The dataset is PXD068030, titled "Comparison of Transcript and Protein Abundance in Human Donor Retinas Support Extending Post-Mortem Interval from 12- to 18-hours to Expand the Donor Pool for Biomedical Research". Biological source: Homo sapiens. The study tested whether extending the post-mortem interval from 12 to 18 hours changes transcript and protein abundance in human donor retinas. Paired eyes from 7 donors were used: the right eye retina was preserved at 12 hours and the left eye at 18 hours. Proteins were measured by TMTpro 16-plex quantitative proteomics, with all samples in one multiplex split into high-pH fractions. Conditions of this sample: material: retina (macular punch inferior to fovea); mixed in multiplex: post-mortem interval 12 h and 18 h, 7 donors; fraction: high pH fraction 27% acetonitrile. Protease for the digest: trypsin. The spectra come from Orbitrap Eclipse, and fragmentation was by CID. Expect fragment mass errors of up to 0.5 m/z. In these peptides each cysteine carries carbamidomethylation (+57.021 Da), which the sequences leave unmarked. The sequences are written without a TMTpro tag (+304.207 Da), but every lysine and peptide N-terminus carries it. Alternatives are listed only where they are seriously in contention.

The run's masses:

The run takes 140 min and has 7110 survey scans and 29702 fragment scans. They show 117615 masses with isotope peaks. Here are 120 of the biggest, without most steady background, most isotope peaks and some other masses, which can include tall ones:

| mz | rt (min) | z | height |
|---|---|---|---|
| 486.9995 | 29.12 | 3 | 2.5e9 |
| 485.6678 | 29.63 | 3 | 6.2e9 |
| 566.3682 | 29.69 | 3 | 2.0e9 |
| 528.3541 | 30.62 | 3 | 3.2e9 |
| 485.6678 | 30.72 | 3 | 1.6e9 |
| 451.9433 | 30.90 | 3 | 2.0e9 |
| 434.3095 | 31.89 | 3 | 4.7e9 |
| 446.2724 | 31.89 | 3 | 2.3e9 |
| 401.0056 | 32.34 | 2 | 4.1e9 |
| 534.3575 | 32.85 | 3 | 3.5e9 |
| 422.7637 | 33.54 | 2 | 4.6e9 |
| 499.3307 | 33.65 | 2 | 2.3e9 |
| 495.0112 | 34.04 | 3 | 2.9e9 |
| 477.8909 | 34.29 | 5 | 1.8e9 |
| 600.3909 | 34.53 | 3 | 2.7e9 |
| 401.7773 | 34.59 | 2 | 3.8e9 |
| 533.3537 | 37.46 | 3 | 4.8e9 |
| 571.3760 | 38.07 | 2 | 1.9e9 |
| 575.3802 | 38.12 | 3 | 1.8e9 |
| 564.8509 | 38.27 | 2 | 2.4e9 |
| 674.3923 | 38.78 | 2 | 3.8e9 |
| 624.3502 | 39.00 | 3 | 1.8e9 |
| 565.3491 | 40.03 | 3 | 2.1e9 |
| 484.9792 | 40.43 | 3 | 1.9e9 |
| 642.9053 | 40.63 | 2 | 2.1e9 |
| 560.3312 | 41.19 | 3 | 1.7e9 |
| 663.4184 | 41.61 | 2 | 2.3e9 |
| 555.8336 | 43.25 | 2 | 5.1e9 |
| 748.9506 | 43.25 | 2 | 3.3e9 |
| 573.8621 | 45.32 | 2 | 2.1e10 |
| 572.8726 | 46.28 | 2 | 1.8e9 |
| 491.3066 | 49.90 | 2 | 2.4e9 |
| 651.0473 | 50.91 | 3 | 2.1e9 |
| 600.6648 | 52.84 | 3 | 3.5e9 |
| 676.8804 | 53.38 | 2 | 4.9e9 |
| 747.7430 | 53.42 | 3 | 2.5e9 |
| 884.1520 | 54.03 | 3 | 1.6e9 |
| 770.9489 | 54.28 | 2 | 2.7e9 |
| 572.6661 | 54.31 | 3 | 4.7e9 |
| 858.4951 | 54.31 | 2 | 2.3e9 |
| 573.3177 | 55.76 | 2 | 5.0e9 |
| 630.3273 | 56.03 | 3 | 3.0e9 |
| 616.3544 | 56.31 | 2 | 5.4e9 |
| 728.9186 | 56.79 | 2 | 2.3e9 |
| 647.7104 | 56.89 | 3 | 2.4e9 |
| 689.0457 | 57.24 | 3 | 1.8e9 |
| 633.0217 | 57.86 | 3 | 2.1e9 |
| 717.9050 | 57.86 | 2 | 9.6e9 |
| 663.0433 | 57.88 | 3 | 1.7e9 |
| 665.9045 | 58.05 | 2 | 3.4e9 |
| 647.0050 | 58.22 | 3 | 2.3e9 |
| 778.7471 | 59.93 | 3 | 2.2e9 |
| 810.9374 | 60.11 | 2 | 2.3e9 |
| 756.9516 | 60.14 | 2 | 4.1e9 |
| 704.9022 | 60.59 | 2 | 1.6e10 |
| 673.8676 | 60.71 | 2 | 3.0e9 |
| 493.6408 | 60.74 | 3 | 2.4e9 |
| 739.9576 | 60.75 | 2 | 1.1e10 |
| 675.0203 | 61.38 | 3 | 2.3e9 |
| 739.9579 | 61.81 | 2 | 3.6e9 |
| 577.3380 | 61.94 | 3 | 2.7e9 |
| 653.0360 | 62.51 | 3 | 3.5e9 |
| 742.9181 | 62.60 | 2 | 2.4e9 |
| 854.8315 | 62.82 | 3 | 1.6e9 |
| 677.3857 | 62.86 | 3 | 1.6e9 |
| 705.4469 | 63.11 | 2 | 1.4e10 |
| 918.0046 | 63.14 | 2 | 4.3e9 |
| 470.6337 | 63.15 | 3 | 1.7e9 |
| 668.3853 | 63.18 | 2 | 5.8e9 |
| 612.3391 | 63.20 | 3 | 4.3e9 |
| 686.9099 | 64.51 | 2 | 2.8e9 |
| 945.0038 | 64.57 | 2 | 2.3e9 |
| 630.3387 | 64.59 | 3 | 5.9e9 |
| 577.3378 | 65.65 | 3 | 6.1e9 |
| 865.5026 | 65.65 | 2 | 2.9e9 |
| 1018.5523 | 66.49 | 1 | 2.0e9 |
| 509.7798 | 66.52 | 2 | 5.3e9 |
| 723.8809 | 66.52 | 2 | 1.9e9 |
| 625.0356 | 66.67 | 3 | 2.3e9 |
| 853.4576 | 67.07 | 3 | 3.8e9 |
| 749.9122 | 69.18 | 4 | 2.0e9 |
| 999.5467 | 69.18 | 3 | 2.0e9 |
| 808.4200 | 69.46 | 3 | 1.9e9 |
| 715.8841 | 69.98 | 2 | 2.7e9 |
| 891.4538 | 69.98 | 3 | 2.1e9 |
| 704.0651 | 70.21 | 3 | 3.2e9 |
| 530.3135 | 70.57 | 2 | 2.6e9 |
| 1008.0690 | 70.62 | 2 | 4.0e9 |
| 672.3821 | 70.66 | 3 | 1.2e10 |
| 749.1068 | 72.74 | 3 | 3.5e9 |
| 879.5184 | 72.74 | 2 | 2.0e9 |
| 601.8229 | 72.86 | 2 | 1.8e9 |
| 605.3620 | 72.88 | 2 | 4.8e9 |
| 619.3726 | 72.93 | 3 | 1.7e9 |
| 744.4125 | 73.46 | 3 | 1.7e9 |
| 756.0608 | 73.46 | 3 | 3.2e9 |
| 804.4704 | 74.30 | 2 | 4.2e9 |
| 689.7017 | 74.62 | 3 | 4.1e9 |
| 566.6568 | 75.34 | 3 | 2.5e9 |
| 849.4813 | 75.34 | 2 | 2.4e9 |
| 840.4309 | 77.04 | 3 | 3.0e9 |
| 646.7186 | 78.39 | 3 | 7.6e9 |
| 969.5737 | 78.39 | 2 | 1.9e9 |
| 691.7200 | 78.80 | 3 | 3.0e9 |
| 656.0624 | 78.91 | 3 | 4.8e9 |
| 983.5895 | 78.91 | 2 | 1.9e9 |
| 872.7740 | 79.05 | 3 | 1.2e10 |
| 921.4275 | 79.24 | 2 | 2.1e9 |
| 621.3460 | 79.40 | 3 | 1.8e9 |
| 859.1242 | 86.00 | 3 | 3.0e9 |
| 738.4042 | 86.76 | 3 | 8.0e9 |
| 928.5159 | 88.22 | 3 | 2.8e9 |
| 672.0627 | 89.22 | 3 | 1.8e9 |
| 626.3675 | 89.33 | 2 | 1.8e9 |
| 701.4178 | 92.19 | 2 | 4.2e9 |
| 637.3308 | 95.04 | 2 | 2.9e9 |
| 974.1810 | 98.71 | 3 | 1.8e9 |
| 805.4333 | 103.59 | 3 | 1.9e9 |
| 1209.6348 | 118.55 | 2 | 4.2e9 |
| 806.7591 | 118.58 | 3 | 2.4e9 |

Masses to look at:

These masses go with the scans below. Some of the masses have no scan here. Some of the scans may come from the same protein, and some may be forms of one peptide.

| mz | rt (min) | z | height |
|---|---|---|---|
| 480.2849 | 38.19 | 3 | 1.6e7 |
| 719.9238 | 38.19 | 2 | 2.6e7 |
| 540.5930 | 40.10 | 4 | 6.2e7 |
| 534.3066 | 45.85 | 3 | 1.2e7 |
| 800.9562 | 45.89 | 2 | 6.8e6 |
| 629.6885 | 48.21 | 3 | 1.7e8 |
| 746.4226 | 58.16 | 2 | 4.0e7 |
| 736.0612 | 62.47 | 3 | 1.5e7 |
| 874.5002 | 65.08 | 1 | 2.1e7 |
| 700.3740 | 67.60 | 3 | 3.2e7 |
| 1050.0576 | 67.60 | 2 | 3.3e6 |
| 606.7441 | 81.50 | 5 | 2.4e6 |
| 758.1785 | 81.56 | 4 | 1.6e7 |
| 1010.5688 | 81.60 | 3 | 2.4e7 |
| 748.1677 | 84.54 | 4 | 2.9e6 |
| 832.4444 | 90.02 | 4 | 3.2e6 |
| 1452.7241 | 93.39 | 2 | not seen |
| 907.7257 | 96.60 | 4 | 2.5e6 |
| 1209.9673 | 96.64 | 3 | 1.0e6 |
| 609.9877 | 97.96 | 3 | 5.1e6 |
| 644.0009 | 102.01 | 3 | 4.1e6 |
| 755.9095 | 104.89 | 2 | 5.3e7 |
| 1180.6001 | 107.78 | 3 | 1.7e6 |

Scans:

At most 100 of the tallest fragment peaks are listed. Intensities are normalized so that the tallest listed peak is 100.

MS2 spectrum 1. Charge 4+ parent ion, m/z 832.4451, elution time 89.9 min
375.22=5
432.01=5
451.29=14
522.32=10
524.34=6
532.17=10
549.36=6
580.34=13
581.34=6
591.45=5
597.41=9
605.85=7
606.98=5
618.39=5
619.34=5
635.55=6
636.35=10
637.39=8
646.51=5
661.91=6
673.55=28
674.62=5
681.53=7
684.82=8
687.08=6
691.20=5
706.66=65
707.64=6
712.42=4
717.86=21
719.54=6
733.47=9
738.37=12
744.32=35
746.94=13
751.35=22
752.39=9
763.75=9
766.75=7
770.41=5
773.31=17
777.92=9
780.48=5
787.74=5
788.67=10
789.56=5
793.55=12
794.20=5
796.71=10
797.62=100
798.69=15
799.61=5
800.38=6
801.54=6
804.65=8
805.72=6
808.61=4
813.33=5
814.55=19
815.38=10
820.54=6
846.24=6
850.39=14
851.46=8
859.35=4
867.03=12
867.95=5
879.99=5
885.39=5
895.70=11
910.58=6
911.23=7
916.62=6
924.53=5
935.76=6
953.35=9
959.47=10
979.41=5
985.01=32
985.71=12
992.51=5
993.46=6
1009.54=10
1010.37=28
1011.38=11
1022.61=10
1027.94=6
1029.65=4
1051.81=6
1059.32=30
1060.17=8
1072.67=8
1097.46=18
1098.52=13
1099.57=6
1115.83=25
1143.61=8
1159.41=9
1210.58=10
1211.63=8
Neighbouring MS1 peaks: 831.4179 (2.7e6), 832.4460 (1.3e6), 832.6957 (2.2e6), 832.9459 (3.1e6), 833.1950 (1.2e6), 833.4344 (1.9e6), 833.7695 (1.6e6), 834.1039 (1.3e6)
ID: ISNGGLEEGKPVDLVLSCVDNFEAR
Confidence: almost certain
From: Ubiquitin-like modifier-activating enzyme 5 (UBA5, Q9GZZ9)
Interpreted peaks:
  797.62 b10++
  1059.32 b15++
  1010.37 y8
  1115.83 b16++
  751.35 y6
  1097.46 y9
  850.39 y7
  1098.52 y9 13C
  1011.38 y8 13C
  895.70 b12++
  1009.54 b14++
  1210.58 y10
  522.32 y4
  636.35 y5
  953.35 b13++
  733.47 b5
  752.39 y6 13C
  1159.41 b17++
  1143.61 b9-H2O
  1211.63 y10 13C
  851.46 y7 13C
  375.22 y3
  591.45 a3

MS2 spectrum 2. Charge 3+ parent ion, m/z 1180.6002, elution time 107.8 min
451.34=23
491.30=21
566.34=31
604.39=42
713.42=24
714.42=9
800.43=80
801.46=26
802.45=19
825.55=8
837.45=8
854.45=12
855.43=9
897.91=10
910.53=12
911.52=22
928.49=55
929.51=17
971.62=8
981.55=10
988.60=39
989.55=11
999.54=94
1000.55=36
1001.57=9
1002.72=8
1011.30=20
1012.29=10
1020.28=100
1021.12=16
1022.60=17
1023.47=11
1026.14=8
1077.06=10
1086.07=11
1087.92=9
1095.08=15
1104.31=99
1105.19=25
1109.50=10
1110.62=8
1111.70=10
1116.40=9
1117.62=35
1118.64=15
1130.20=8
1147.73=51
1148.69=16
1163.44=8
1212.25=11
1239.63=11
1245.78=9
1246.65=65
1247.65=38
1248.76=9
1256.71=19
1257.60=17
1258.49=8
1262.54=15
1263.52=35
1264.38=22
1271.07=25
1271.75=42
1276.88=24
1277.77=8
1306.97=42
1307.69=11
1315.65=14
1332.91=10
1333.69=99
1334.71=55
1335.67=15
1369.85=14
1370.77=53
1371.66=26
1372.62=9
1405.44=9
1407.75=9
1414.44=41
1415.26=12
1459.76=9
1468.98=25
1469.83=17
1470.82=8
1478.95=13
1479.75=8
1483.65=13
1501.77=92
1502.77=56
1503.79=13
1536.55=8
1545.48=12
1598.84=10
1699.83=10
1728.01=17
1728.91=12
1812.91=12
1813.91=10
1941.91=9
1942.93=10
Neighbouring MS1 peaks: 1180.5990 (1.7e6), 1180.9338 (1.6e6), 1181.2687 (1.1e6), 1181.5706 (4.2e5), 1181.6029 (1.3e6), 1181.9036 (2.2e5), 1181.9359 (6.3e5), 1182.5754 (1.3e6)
ID: ADLPTWEESPAPTLEEVNAWAQSFDK
Confidence: almost certain
From: Regulator of G-protein signaling 20 (RGS20, O76081)
Interpreted peaks:
  1020.28 y15++
  1333.69 b9
  1104.31 y17++
  999.54 y6
  1501.77 b11
  800.43 y4
  1246.65 b8
  1502.77 b11 13C
  1334.71 b9 13C
  928.49 y5
  1370.77 y9
  1147.73 y18++
  1306.97 b21++
  604.39 b3
  1414.44 b23++
  988.60 b6
  1247.65 b8 13C
  1000.55 y6 13C
  1117.62 b7
  566.34 y2
  1371.66 y9 13C
  801.46 y4 13C
  1271.07 b20++
  1468.98 y23++
  713.42 y3
  1276.88 y20++
  451.34 y1
  911.52 y5-NH3
  491.30 b2
  1256.71 y8
  1257.60 y8 13C
  1469.83 y10
  1728.01 y12
  929.51 y5 13C
  1118.64 b7 13C
  1369.85 y21++
  1315.65 b9-H2O
  1478.95 b24-H2O++
  910.53 y5-H2O
  1812.91 b14
  1728.91 y12 13C
  1545.48 b25++
  1239.63 y8-NH3
  1212.25 y19++
  989.55 b6 13C
  1699.83 b13
  1813.91 b14 13C
  1598.84 y11 or b12
  981.55 y6-H2O
  714.42 y3 13C
  1405.44 b23-H2O++
  1941.91 b15 or y14
  1459.76 y23-H2O++
  1470.82 y10 13C

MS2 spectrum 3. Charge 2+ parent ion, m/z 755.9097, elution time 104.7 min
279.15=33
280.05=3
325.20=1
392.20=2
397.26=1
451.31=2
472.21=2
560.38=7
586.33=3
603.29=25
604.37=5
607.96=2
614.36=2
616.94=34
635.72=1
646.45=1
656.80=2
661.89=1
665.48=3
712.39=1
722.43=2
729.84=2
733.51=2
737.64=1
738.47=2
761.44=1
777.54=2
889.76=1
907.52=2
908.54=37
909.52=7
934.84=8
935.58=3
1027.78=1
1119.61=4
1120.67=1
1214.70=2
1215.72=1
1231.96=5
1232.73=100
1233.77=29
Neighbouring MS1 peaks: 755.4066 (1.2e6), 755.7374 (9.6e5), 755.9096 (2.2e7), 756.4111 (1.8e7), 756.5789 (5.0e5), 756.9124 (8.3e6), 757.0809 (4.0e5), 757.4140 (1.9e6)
ID: LDLDFPNLPY
Confidence: almost certain
From: Glutathione S-transferase Mu 3 (GSTM3, P21266)
Interpreted peaks:
  1232.73 b8
  908.54 b5
  279.15 y2
  1233.77 b8 13C
  603.29 y5
  909.52 b5 13C
  604.37 y5 13C
  1119.61 b7
  586.33 y5-NH3
  1214.70 b8-H2O
  392.20 y3
  646.45 b3
  1120.67 b7 13C

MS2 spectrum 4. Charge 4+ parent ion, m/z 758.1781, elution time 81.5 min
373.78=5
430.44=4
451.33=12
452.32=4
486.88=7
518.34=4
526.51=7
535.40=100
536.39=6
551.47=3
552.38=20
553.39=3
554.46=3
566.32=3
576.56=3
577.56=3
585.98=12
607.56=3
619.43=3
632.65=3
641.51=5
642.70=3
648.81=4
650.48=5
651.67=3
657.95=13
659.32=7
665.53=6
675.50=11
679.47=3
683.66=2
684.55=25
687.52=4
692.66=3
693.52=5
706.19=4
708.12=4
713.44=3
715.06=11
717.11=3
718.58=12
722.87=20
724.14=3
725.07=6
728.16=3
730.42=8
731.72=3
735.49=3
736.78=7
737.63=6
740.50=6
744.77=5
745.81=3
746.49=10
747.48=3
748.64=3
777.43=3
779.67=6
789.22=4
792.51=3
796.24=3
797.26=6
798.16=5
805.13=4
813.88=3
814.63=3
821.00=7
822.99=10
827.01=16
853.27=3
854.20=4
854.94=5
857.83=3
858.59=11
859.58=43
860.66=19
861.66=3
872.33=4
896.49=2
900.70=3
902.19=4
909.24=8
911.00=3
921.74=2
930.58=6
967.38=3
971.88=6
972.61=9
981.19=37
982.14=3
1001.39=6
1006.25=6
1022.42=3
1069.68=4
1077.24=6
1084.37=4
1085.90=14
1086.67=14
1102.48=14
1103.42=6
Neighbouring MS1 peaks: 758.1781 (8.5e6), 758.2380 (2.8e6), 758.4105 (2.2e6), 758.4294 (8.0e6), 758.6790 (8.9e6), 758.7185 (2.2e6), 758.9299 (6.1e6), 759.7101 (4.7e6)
ID: ASLVALPEQTASEEETPPPLLTK
Confidence: almost certain
From: Apoptotic chromatin condensation inducer in the nucleus (ACIN1, Q9UKV3)
Interpreted peaks:
  535.40 y7++ or y2-NH3
  859.58 b6
  981.19 b16++
  684.55 b11-H2O++
  552.38 y2
  860.66 b6 13C
  657.95 b10++
  585.98 y8++
  451.33 y1
  675.50 b4
  715.06 y10++
  858.59 y13++ or y5-NH3
  746.49 b5
  822.99 y12++
  972.61 y6
  665.53 y3
  1069.68 y7
  452.32 y1 13C
  553.39 y2 13C
  747.48 b5 13C

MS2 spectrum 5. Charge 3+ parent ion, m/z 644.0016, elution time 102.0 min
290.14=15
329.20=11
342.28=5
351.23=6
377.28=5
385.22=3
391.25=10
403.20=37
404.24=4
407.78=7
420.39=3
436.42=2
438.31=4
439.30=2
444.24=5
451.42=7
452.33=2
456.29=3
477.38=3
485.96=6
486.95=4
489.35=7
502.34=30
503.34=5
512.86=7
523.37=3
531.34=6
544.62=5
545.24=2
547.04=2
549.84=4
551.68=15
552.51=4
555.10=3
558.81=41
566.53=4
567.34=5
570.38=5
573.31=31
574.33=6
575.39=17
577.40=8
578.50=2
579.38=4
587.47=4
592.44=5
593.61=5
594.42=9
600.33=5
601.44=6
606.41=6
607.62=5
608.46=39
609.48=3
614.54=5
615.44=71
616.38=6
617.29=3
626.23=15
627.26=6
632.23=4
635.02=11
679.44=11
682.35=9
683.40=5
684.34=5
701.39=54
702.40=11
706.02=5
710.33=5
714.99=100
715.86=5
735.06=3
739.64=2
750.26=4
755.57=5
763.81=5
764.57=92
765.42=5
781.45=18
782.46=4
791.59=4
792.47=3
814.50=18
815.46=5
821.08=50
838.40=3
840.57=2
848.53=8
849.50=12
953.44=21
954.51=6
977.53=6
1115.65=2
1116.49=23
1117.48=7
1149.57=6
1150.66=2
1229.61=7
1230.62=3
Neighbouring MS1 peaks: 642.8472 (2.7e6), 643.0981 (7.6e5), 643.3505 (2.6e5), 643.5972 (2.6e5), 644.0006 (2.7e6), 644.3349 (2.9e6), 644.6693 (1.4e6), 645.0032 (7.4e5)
ID: DFN[+0.9840]VGDYIQAVLDR
Confidence: almost certain
From: Glycogen phosphorylase, liver form (PYGL, P06737)
Interpreted peaks:
  714.99 b10++
  764.57 b11++
  615.44 b8++
  701.39 y6
  821.08 b12++
  558.81 b7++
  403.20 y3
  573.31 y5
  502.34 y4
  1116.49 b7
  953.44 b6
  781.45 b4
  814.50 y7
  575.39 y10++
  290.14 y2
  679.44 b9++
  702.40 y6 13C
  391.25 b4++
  682.35 b3 or y12++
  489.35 y8++
  1229.61 b8
  1117.48 b7 13C
  407.78 y7++
  977.53 y8
  954.51 b6 13C
  574.33 y5 13C
  1149.57 y10
  503.34 y4 13C
  567.34 b2
  815.46 y7 13C
  404.24 y3 13C
  782.46 b4 13C
  838.40 b5
  385.22 y3-H2O
  1150.66 y10 13C

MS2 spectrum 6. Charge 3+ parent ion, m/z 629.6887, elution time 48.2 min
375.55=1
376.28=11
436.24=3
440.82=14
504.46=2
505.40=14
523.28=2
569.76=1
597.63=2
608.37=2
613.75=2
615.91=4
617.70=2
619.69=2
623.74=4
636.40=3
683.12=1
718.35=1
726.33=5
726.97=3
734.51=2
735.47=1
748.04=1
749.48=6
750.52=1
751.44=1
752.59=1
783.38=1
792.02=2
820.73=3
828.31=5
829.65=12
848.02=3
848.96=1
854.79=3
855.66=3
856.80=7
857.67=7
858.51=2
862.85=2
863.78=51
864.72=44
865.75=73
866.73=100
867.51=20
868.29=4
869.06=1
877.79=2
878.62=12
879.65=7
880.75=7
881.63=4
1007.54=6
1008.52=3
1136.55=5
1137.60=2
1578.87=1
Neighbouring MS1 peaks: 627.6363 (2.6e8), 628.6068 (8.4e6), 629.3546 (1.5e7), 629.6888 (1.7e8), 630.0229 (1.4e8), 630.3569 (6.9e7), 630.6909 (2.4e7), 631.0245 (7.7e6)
ID: MSLIEEEGSKR
Confidence: almost certain
From: Glycogen phosphorylase, liver form (PYGL, P06737)
Interpreted peaks:
  505.40 y6++ or b2-H2O
  440.82 y5++
  878.62 b5
  376.28 y4++
  880.75 y5
  879.65 b5 13C
  749.48 b4
  1007.54 b6
  726.33 y10++
  1136.55 b7
  881.63 y5 13C
  623.74 precursor-H2O+++
  436.24 b1
  636.40 b3
  848.02 b10-H2O++
  1008.52 b6 13C
  1137.60 b7 13C
  734.51 y4-NH3
  597.63 b8++
  750.52 b4 13C

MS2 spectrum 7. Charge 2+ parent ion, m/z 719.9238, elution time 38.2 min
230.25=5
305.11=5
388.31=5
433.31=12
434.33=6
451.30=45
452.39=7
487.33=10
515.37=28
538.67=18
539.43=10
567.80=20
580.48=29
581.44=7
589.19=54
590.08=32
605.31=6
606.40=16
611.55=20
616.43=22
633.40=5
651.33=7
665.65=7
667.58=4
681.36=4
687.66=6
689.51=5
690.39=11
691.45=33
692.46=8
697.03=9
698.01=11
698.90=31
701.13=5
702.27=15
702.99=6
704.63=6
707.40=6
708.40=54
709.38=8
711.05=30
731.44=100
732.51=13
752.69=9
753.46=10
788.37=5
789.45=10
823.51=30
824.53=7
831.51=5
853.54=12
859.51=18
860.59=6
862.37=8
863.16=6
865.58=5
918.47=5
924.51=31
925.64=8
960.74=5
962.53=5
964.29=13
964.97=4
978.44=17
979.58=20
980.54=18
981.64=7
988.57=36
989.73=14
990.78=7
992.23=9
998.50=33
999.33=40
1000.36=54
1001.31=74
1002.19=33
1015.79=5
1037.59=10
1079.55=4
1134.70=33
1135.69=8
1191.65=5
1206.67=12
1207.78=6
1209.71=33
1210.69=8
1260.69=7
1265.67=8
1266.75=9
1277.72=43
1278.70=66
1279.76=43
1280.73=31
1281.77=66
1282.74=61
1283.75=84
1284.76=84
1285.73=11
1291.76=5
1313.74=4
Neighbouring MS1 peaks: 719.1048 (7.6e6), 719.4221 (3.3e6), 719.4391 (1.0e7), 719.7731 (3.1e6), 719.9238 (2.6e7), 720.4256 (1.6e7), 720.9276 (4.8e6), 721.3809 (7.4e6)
ID: PLTDQEK
Confidence: almost certain
From: Glycogen phosphorylase, liver form (PYGL, P06737)
Interpreted peaks:
  731.44 b4
  708.40 y3
  451.30 y1
  988.57 b6
  691.45 y3-NH3
  924.51 y5
  823.51 y4
  711.05 precursor-H2O++
  580.48 y2
  515.37 b2
  616.43 b3
  859.51 b5
  989.73 b6 13C
  732.51 b4 13C
  433.31 y1-H2O
  690.39 y3-H2O
  487.33 a2
  1037.59 y6
  925.64 y5 13C
  709.38 y3 13C
  692.46 y3-NH3 13C
  452.39 y1 13C
  581.44 y2 13C
  824.53 y4 13C
  860.59 b5 13C
  831.51 a5

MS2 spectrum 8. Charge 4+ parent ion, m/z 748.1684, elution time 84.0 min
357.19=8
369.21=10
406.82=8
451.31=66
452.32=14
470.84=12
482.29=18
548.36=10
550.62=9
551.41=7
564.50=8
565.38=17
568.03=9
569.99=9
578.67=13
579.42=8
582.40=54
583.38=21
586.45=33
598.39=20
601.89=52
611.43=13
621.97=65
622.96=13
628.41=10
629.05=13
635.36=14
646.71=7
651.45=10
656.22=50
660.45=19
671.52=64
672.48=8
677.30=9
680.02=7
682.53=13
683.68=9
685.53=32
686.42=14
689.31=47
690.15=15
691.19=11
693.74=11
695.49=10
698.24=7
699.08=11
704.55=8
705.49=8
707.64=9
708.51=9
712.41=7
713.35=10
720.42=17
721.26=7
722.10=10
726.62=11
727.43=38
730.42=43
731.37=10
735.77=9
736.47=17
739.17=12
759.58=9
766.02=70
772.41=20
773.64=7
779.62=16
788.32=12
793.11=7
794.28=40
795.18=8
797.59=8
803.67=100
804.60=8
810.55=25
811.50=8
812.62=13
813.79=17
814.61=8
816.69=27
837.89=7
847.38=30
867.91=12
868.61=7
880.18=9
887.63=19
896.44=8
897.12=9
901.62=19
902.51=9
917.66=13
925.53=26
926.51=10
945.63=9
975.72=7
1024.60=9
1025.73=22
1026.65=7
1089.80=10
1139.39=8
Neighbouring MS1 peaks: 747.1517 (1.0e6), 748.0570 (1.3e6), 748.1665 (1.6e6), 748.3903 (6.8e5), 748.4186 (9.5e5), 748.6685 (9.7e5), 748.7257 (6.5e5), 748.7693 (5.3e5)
ID: ATHVVQSEVDKYVDDIMK
Confidence: almost certain
From: ELMO domain-containing protein 2 (ELMOD2, Q8IZ81)
Interpreted peaks:
  803.67 b16+++
  766.02 b15+++
  451.31 y1
  582.40 y2
  601.89 b11+++
  656.22 b12+++
  689.31 b13+++
  586.45 a3
  847.38 b17+++
  925.53 y5
  810.55 y4
  1025.73 y12++
  583.38 y2 13C
  452.32 y1 13C
  917.66 y10++
  812.62 b5
  470.84 b6++
  867.91 y9++
  713.35 b4
  628.41 b9++
  926.51 y5 13C
  1089.80 y13++
  695.49 y3
  1024.60 y6
  811.50 y4 13C
  1139.39 y14++ or b15-H2O++
  406.82 b5++
  793.11 y15+++

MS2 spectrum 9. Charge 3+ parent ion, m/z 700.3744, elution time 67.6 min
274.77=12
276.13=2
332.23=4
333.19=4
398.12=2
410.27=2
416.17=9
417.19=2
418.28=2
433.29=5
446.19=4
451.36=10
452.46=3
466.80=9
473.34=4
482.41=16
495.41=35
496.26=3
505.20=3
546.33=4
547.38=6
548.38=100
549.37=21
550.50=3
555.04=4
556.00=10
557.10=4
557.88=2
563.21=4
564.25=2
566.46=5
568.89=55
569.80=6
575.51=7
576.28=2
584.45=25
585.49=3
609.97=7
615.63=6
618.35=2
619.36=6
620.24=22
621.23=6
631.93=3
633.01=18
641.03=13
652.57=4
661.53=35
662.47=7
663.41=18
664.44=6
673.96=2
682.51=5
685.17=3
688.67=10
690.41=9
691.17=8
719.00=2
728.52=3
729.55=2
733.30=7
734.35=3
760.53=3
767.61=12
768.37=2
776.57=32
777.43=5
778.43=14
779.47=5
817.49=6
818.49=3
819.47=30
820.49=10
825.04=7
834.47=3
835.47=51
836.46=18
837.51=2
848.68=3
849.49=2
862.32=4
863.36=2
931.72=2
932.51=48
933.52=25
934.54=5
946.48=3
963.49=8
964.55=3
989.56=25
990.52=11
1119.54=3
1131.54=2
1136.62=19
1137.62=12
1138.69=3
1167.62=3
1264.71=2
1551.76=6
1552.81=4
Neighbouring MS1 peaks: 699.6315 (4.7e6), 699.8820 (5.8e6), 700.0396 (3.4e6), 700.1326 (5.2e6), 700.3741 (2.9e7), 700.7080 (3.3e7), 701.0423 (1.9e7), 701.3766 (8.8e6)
ID: QWAEIGFQGDDPK
Confidence: almost certain
From: ELMO domain-containing protein 2 (ELMOD2, Q8IZ81)
Interpreted peaks:
  548.38 y2
  568.89 b7++
  835.47 y5
  932.51 b5
  661.53 b9++
  495.41 b6++
  776.57 b11++
  819.47 b4
  584.45 y8++
  933.52 b5 13C
  989.56 b6
  549.37 y2 13C
  1136.62 b7
  663.41 y3
  633.01 b8++
  836.46 y5 13C
  482.41 y6++
  778.43 y4
  641.03 y9++
  767.61 b11-H2O++
  274.77 y2++
  1137.62 b7 13C
  990.52 b6 13C
  556.00 y7++
  451.36 y1
  820.49 b4 13C
  690.41 b3
  466.80 b5++
  963.49 y6
  1551.76 b11
  817.49 y5-H2O
  619.36 b2
  664.44 y3 13C
  779.47 y4 13C
  1552.81 b11 13C
  332.23 y3++
  1167.62 y8
  964.55 y6 13C
  760.53 y4-H2O
  946.48 y6-NH3
  452.46 y1 13C
  719.00 b10++
  1264.71 b8
  418.28 y5++

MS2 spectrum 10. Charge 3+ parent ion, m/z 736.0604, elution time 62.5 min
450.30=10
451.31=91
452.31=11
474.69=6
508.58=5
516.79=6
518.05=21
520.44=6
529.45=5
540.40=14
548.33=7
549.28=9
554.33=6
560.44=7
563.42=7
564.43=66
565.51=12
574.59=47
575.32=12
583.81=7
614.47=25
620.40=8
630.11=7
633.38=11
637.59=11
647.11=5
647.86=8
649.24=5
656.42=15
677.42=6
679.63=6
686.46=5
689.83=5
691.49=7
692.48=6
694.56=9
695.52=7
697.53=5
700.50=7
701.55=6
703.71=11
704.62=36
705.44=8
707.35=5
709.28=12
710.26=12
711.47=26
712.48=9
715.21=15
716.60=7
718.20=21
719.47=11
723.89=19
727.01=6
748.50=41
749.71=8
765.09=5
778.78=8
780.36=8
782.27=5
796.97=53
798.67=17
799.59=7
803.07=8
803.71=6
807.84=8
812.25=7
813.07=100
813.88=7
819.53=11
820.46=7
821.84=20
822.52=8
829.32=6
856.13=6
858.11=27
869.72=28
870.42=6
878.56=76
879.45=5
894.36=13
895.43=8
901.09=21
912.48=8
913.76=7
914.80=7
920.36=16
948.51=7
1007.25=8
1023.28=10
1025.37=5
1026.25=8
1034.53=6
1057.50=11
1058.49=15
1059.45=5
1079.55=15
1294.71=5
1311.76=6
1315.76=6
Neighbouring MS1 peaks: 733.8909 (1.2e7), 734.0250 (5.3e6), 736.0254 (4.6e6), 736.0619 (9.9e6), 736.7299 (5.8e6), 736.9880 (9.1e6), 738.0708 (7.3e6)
ID: SQIGEEMSQNSFIK
Confidence: almost certain
From: Apoptotic chromatin condensation inducer in the nucleus (ACIN1, Q9UKV3)
Interpreted peaks:
  813.07 b12-H2O++
  451.31 y1
  878.56 b13++
  564.43 y2
  748.50 b11++
  704.62 b10++
  711.47 y3
  821.84 b12++
  798.67 y4
  1079.55 b7
  540.40 b7++
  565.51 y2 13C
  633.38 b3
  452.31 y1 13C
  819.53 b5
  694.56 y9++
  712.48 y3 13C
  647.86 b9++
  912.48 y5
  820.46 b5 13C
  583.81 b8++
  799.59 y4 13C
  948.51 b6
  520.44 b2
  1294.71 b9

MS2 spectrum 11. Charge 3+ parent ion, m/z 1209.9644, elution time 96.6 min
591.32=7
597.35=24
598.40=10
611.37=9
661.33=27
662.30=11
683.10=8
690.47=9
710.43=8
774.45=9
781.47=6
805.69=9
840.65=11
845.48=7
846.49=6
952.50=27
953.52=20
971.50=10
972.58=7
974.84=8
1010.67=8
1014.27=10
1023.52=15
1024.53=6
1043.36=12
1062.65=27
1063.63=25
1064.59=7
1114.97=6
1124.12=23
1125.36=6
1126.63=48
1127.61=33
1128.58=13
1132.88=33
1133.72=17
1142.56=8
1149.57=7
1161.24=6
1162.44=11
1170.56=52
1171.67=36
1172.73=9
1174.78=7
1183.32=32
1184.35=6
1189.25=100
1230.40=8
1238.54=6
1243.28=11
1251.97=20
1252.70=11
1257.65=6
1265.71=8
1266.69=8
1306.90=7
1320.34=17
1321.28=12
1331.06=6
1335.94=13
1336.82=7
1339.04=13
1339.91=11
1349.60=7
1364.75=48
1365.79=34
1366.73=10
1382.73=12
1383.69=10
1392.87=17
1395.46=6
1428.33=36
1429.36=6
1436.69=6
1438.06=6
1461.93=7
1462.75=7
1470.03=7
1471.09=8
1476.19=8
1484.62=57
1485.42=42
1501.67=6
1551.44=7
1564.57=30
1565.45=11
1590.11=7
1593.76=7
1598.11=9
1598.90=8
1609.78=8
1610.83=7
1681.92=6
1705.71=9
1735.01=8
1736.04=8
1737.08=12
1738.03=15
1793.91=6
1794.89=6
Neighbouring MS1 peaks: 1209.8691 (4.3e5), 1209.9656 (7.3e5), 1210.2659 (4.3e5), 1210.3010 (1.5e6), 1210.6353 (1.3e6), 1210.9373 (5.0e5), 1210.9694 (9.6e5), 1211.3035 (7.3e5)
ID: GAGTVFDAFPDQVAIQLNDTHPALAIPELM[+15.9949]R
Confidence: almost certain
From: Glycogen phosphorylase, liver form (PYGL, P06737)
Interpreted peaks:
  1484.62 b26++
  1170.56 b9
  1364.75 y12
  1126.63 y10
  1171.67 b9 13C
  1365.79 y12 13C
  1127.61 y10 13C
  1132.88 b19++
  1183.32 b20++
  952.50 b7
  661.33 y5
  1251.97 b21++
  953.52 b7 13C
  1023.52 b8
  1339.04 y24++
  1335.94 b23++
  1382.73 b11
  662.30 y5 13C
  1383.69 b11 13C
  774.45 y6
  690.47 b5
  683.10 y12++
  1609.78 b13
  1470.03 y26++
  1593.76 y14
  591.32 b4
  845.48 y7
  1610.83 b13 13C
  1462.75 y13-NH3
  1024.53 b8 13C
  1794.89 b15 13C
  1793.91 b15

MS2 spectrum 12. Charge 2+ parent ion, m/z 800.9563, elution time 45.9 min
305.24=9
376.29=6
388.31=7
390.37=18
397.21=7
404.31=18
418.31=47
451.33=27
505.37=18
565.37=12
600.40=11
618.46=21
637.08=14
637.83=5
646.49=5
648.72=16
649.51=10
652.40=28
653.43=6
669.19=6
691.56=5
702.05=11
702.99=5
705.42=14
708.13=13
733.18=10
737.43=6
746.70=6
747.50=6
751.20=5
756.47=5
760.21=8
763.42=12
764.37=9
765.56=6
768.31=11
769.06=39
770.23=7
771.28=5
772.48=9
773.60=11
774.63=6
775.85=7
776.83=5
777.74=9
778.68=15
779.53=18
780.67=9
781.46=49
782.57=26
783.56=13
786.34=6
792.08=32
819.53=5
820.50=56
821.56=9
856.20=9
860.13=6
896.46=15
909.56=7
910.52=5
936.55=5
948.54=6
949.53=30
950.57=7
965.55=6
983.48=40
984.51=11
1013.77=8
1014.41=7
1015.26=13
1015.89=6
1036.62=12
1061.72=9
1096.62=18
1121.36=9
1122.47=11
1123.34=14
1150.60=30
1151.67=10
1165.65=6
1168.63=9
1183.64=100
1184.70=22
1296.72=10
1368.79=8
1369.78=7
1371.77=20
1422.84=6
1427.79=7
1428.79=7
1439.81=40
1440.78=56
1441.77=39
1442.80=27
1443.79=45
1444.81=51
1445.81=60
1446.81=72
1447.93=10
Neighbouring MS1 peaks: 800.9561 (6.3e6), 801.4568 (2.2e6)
ID: ISLSN[+0.9840]ESNK
Confidence: almost certain
From: Glycogen phosphorylase, liver form (PYGL, P06737)
Interpreted peaks:
  1183.64 y8
  820.50 b5
  781.46 y4
  418.31 b1
  983.48 y6
  792.08 precursor-H2O++
  949.53 b6
  1150.60 b8
  652.40 y3
  451.33 y1
  782.57 y4 13C
  1184.70 y8 13C
  618.46 b3
  1096.62 y7
  390.37 a1
  505.37 b2
  896.46 y5
  705.42 b4
  763.42 y4-H2O
  565.37 y2
  1036.62 b7
  984.51 y6 13C
  600.40 b3-H2O
  1151.67 b8 13C
  821.56 b5 13C
  950.57 b6 13C
  1165.65 y8-H2O
  653.43 y3 13C
  965.55 y6-H2O

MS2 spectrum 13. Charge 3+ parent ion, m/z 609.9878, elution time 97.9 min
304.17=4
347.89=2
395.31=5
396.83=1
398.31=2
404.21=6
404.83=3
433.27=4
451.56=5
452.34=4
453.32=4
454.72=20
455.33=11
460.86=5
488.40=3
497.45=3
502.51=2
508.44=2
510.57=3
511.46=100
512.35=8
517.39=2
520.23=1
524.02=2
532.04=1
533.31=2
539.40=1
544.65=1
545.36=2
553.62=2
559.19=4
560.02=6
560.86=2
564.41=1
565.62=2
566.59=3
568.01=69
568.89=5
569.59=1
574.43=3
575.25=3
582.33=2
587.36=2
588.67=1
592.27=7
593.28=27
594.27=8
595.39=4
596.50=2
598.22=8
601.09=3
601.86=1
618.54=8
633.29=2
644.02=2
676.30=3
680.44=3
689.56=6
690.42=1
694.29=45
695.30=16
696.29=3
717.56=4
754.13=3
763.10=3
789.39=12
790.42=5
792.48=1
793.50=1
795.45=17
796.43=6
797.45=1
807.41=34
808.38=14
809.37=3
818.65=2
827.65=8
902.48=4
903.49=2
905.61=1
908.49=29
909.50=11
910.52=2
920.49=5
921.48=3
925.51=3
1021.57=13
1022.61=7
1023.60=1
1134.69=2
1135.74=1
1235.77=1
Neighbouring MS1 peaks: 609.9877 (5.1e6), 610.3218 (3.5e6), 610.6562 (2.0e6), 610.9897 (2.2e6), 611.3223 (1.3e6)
ID: DLFDLILTCEER
Confidence: almost certain
From: RNA polymerase II subunit A C-terminal domain phosphatase SSU72 (SSU72, Q9NP77)
Interpreted peaks:
  511.46 b6++
  568.01 b7++
  694.29 y5
  807.41 y6
  908.49 b5
  593.28 y4
  454.72 b5++
  795.45 b4
  695.30 y5 13C
  808.38 y6 13C
  1021.57 b6
  789.39 y6-H2O
  909.50 b5 13C
  594.27 y4 13C
  827.65 b11++
  1022.61 b6 13C
  404.21 y6++
  796.43 b4 13C
  790.42 y6-H2O 13C
  460.86 y7++
  920.49 y7
  433.27 y3
  304.17 y2
  902.48 y7-H2O
  676.30 y5-H2O
  921.48 y7 13C
  680.44 b3
  1134.69 b7
  517.39 y8++
  533.31 b2
  1135.74 b7 13C
  1235.77 b8

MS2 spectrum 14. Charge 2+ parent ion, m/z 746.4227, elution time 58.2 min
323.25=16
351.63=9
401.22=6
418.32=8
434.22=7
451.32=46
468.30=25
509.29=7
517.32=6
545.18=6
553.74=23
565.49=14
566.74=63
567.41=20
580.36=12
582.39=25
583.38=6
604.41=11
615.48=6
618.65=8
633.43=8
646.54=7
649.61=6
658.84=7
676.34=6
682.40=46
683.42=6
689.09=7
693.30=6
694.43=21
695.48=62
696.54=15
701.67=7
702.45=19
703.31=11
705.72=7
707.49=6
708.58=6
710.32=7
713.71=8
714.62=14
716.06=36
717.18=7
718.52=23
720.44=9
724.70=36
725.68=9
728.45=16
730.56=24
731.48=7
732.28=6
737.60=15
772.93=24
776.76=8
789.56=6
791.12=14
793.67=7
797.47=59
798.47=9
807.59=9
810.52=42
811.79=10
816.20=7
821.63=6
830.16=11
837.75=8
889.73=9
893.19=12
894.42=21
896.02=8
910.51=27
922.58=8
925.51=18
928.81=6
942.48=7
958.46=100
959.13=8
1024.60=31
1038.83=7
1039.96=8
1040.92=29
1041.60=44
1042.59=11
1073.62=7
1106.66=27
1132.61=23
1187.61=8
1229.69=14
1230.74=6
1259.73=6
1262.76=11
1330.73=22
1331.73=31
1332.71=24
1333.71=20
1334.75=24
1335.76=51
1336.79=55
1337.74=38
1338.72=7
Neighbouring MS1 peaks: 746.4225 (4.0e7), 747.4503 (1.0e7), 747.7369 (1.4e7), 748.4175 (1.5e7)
Relative to scan 8, this peptide measures about 1497.81 Da lighter. The peaks in common include that scan's y1, y2, y3, y4, y5 and y6.
ID: YVDDIMK
Confidence: almost certain
From: ELMO domain-containing protein 2 (ELMOD2, Q8IZ81)
Interpreted peaks:
  695.48 y3
  797.47 b4
  451.32 y1
  682.40 b3
  1041.60 b6
  810.52 y4
  1024.60 y6
  910.51 b5
  582.39 y2
  468.30 b1
  567.41 b2
  925.51 y5
  737.60 precursor-H2O++
  696.54 y3 13C
  1042.59 b6 13C
  798.47 b4 13C
  683.42 b3 13C
  583.38 y2 13C

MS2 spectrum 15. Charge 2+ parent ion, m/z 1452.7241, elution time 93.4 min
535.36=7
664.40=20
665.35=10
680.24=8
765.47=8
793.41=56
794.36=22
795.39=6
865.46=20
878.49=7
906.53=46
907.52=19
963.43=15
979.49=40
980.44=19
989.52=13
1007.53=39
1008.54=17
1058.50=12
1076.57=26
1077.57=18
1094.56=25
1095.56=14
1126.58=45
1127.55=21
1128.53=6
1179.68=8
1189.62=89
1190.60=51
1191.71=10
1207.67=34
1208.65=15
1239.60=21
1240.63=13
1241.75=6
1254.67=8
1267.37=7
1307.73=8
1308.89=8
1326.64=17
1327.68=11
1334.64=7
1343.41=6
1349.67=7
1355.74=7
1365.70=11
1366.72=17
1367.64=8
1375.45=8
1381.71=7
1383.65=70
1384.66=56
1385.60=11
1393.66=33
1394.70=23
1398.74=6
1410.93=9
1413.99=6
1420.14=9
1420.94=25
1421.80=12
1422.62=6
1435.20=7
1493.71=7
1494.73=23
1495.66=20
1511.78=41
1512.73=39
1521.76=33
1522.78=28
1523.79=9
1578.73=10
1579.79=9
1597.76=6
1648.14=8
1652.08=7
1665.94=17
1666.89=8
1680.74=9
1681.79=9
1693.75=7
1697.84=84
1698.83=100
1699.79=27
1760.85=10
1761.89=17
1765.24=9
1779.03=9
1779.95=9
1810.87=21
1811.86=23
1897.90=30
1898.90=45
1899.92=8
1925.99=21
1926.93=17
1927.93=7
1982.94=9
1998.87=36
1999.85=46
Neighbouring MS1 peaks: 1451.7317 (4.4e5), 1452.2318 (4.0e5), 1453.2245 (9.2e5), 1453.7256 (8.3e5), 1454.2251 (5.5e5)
ID: ETEEITSLWQGSLFNANYDVQR
Confidence: almost certain
From: LRP chaperone MESD (MESD, Q14696)
Interpreted peaks:
  1698.83 y14 13C
  1189.62 b8-H2O
  1697.84 y14
  1383.65 y12
  1384.66 y12 13C
  793.41 b4
  1190.60 b8-H2O 13C
  906.53 b5
  1999.85 y17 13C
  1126.58 y9
  1511.78 y13
  979.49 y8
  1007.53 b6
  1512.73 y13 13C
  1998.87 y17
  1207.67 b8
  1521.76 b10
  1393.66 b9
  1897.90 y16
  1522.78 b10 13C
  1076.57 b7-H2O
  1094.56 b7
  1394.70 b9 13C
  1811.86 y15 13C
  1494.73 y13-NH3
  794.36 y6
  1239.60 y10
  1127.55 y9 13C
  1925.99 b14
  1810.87 y15
  865.46 y7
  1495.66 y13-NH3 13C
  664.40 b3
  907.52 b5 13C
  980.44 y8 13C
  1077.57 b7-H2O 13C
  1326.64 y11
  1761.89 b13-NH3
  1926.93 b14 13C
  1008.54 b6 13C
  1665.94 b12
  1208.65 b8 13C
  1095.56 b7 13C
  989.52 b6-H2O
  1240.63 y10 13C
  1327.68 y11 13C
  1365.70 a9 or y12-H2O
  1578.73 b11
  1760.85 b13-H2O
  665.35 b3 13C
  1681.79 y14-NH3 13C
  1680.74 y14-NH3
  1779.03 b13
  1579.79 b11 13C
  1779.95 b13 13C
  1179.68 a8
  1666.89 b12 13C
  765.47 a4
  680.24 y5
  878.49 a5
  535.36 b2
  795.39 y6 13C

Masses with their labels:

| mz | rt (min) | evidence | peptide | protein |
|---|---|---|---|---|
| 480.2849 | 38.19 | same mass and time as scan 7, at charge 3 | PLTDQEK | PYGL |
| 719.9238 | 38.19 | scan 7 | PLTDQEK | PYGL |
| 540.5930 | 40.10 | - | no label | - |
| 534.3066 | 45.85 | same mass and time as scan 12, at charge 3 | ISLSN[+0.9840]ESNK | PYGL |
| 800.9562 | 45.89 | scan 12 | ISLSN[+0.9840]ESNK | PYGL |
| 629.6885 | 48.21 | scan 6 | MSLIEEEGSKR | PYGL |
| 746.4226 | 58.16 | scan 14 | YVDDIMK | ELMOD2 |
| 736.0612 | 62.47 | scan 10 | SQIGEEMSQNSFIK | ACIN1 |
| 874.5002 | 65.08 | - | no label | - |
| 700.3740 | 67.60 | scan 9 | QWAEIGFQGDDPK | ELMOD2 |
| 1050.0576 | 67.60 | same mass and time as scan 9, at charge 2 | QWAEIGFQGDDPK | ELMOD2 |
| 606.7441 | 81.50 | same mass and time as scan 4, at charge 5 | ASLVALPEQTASEEETPPPLLTK | ACIN1 |
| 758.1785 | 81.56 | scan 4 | ASLVALPEQTASEEETPPPLLTK | ACIN1 |
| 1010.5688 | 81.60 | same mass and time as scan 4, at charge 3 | ASLVALPEQTASEEETPPPLLTK | ACIN1 |
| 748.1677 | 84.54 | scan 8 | ATHVVQSEVDKYVDDIMK | ELMOD2 |
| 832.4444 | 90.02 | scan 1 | ISNGGLEEGKPVDLVLSCVDNFEAR | UBA5 |
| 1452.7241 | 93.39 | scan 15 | ETEEITSLWQGSLFNANYDVQR | MESD |
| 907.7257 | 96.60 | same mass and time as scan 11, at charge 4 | GAGTVFDAFPDQVAIQLNDTHPALAIPELM[+15.9949]R | PYGL |
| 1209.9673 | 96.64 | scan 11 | GAGTVFDAFPDQVAIQLNDTHPALAIPELM[+15.9949]R | PYGL |
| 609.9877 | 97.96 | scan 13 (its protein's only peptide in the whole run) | DLFDLILTCEER | SSU72 (rests on one peptide) |
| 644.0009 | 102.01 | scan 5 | DFN[+0.9840]VGDYIQAVLDR | PYGL |
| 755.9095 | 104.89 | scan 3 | LDLDFPNLPY | GSTM3 |
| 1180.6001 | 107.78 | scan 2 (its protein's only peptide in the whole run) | ADLPTWEESPAPTLEEVNAWAQSFDK | RGS20 (rests on one peptide) |

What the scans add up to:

- Scans 4 and 10: 2 peptides of Apoptotic chromatin condensation inducer in the nucleus (ACIN1, Q9UKV3). These scans cover residues 125-138 and 399-421 of its 1341 residues.
- Scans 5, 6, 7, 11 and 12: 5 peptides of Glycogen phosphorylase, liver form (PYGL, P06737). These scans cover residues 4-10, 257-270, 322-352, 429-439 and 835-843 of its 847 residues.
- Scans 8, 9 and 14: 3 peptides of ELMO domain-containing protein 2 (ELMOD2, Q8IZ81). These scans cover residues 62-79 and 151-163 of its 293 residues.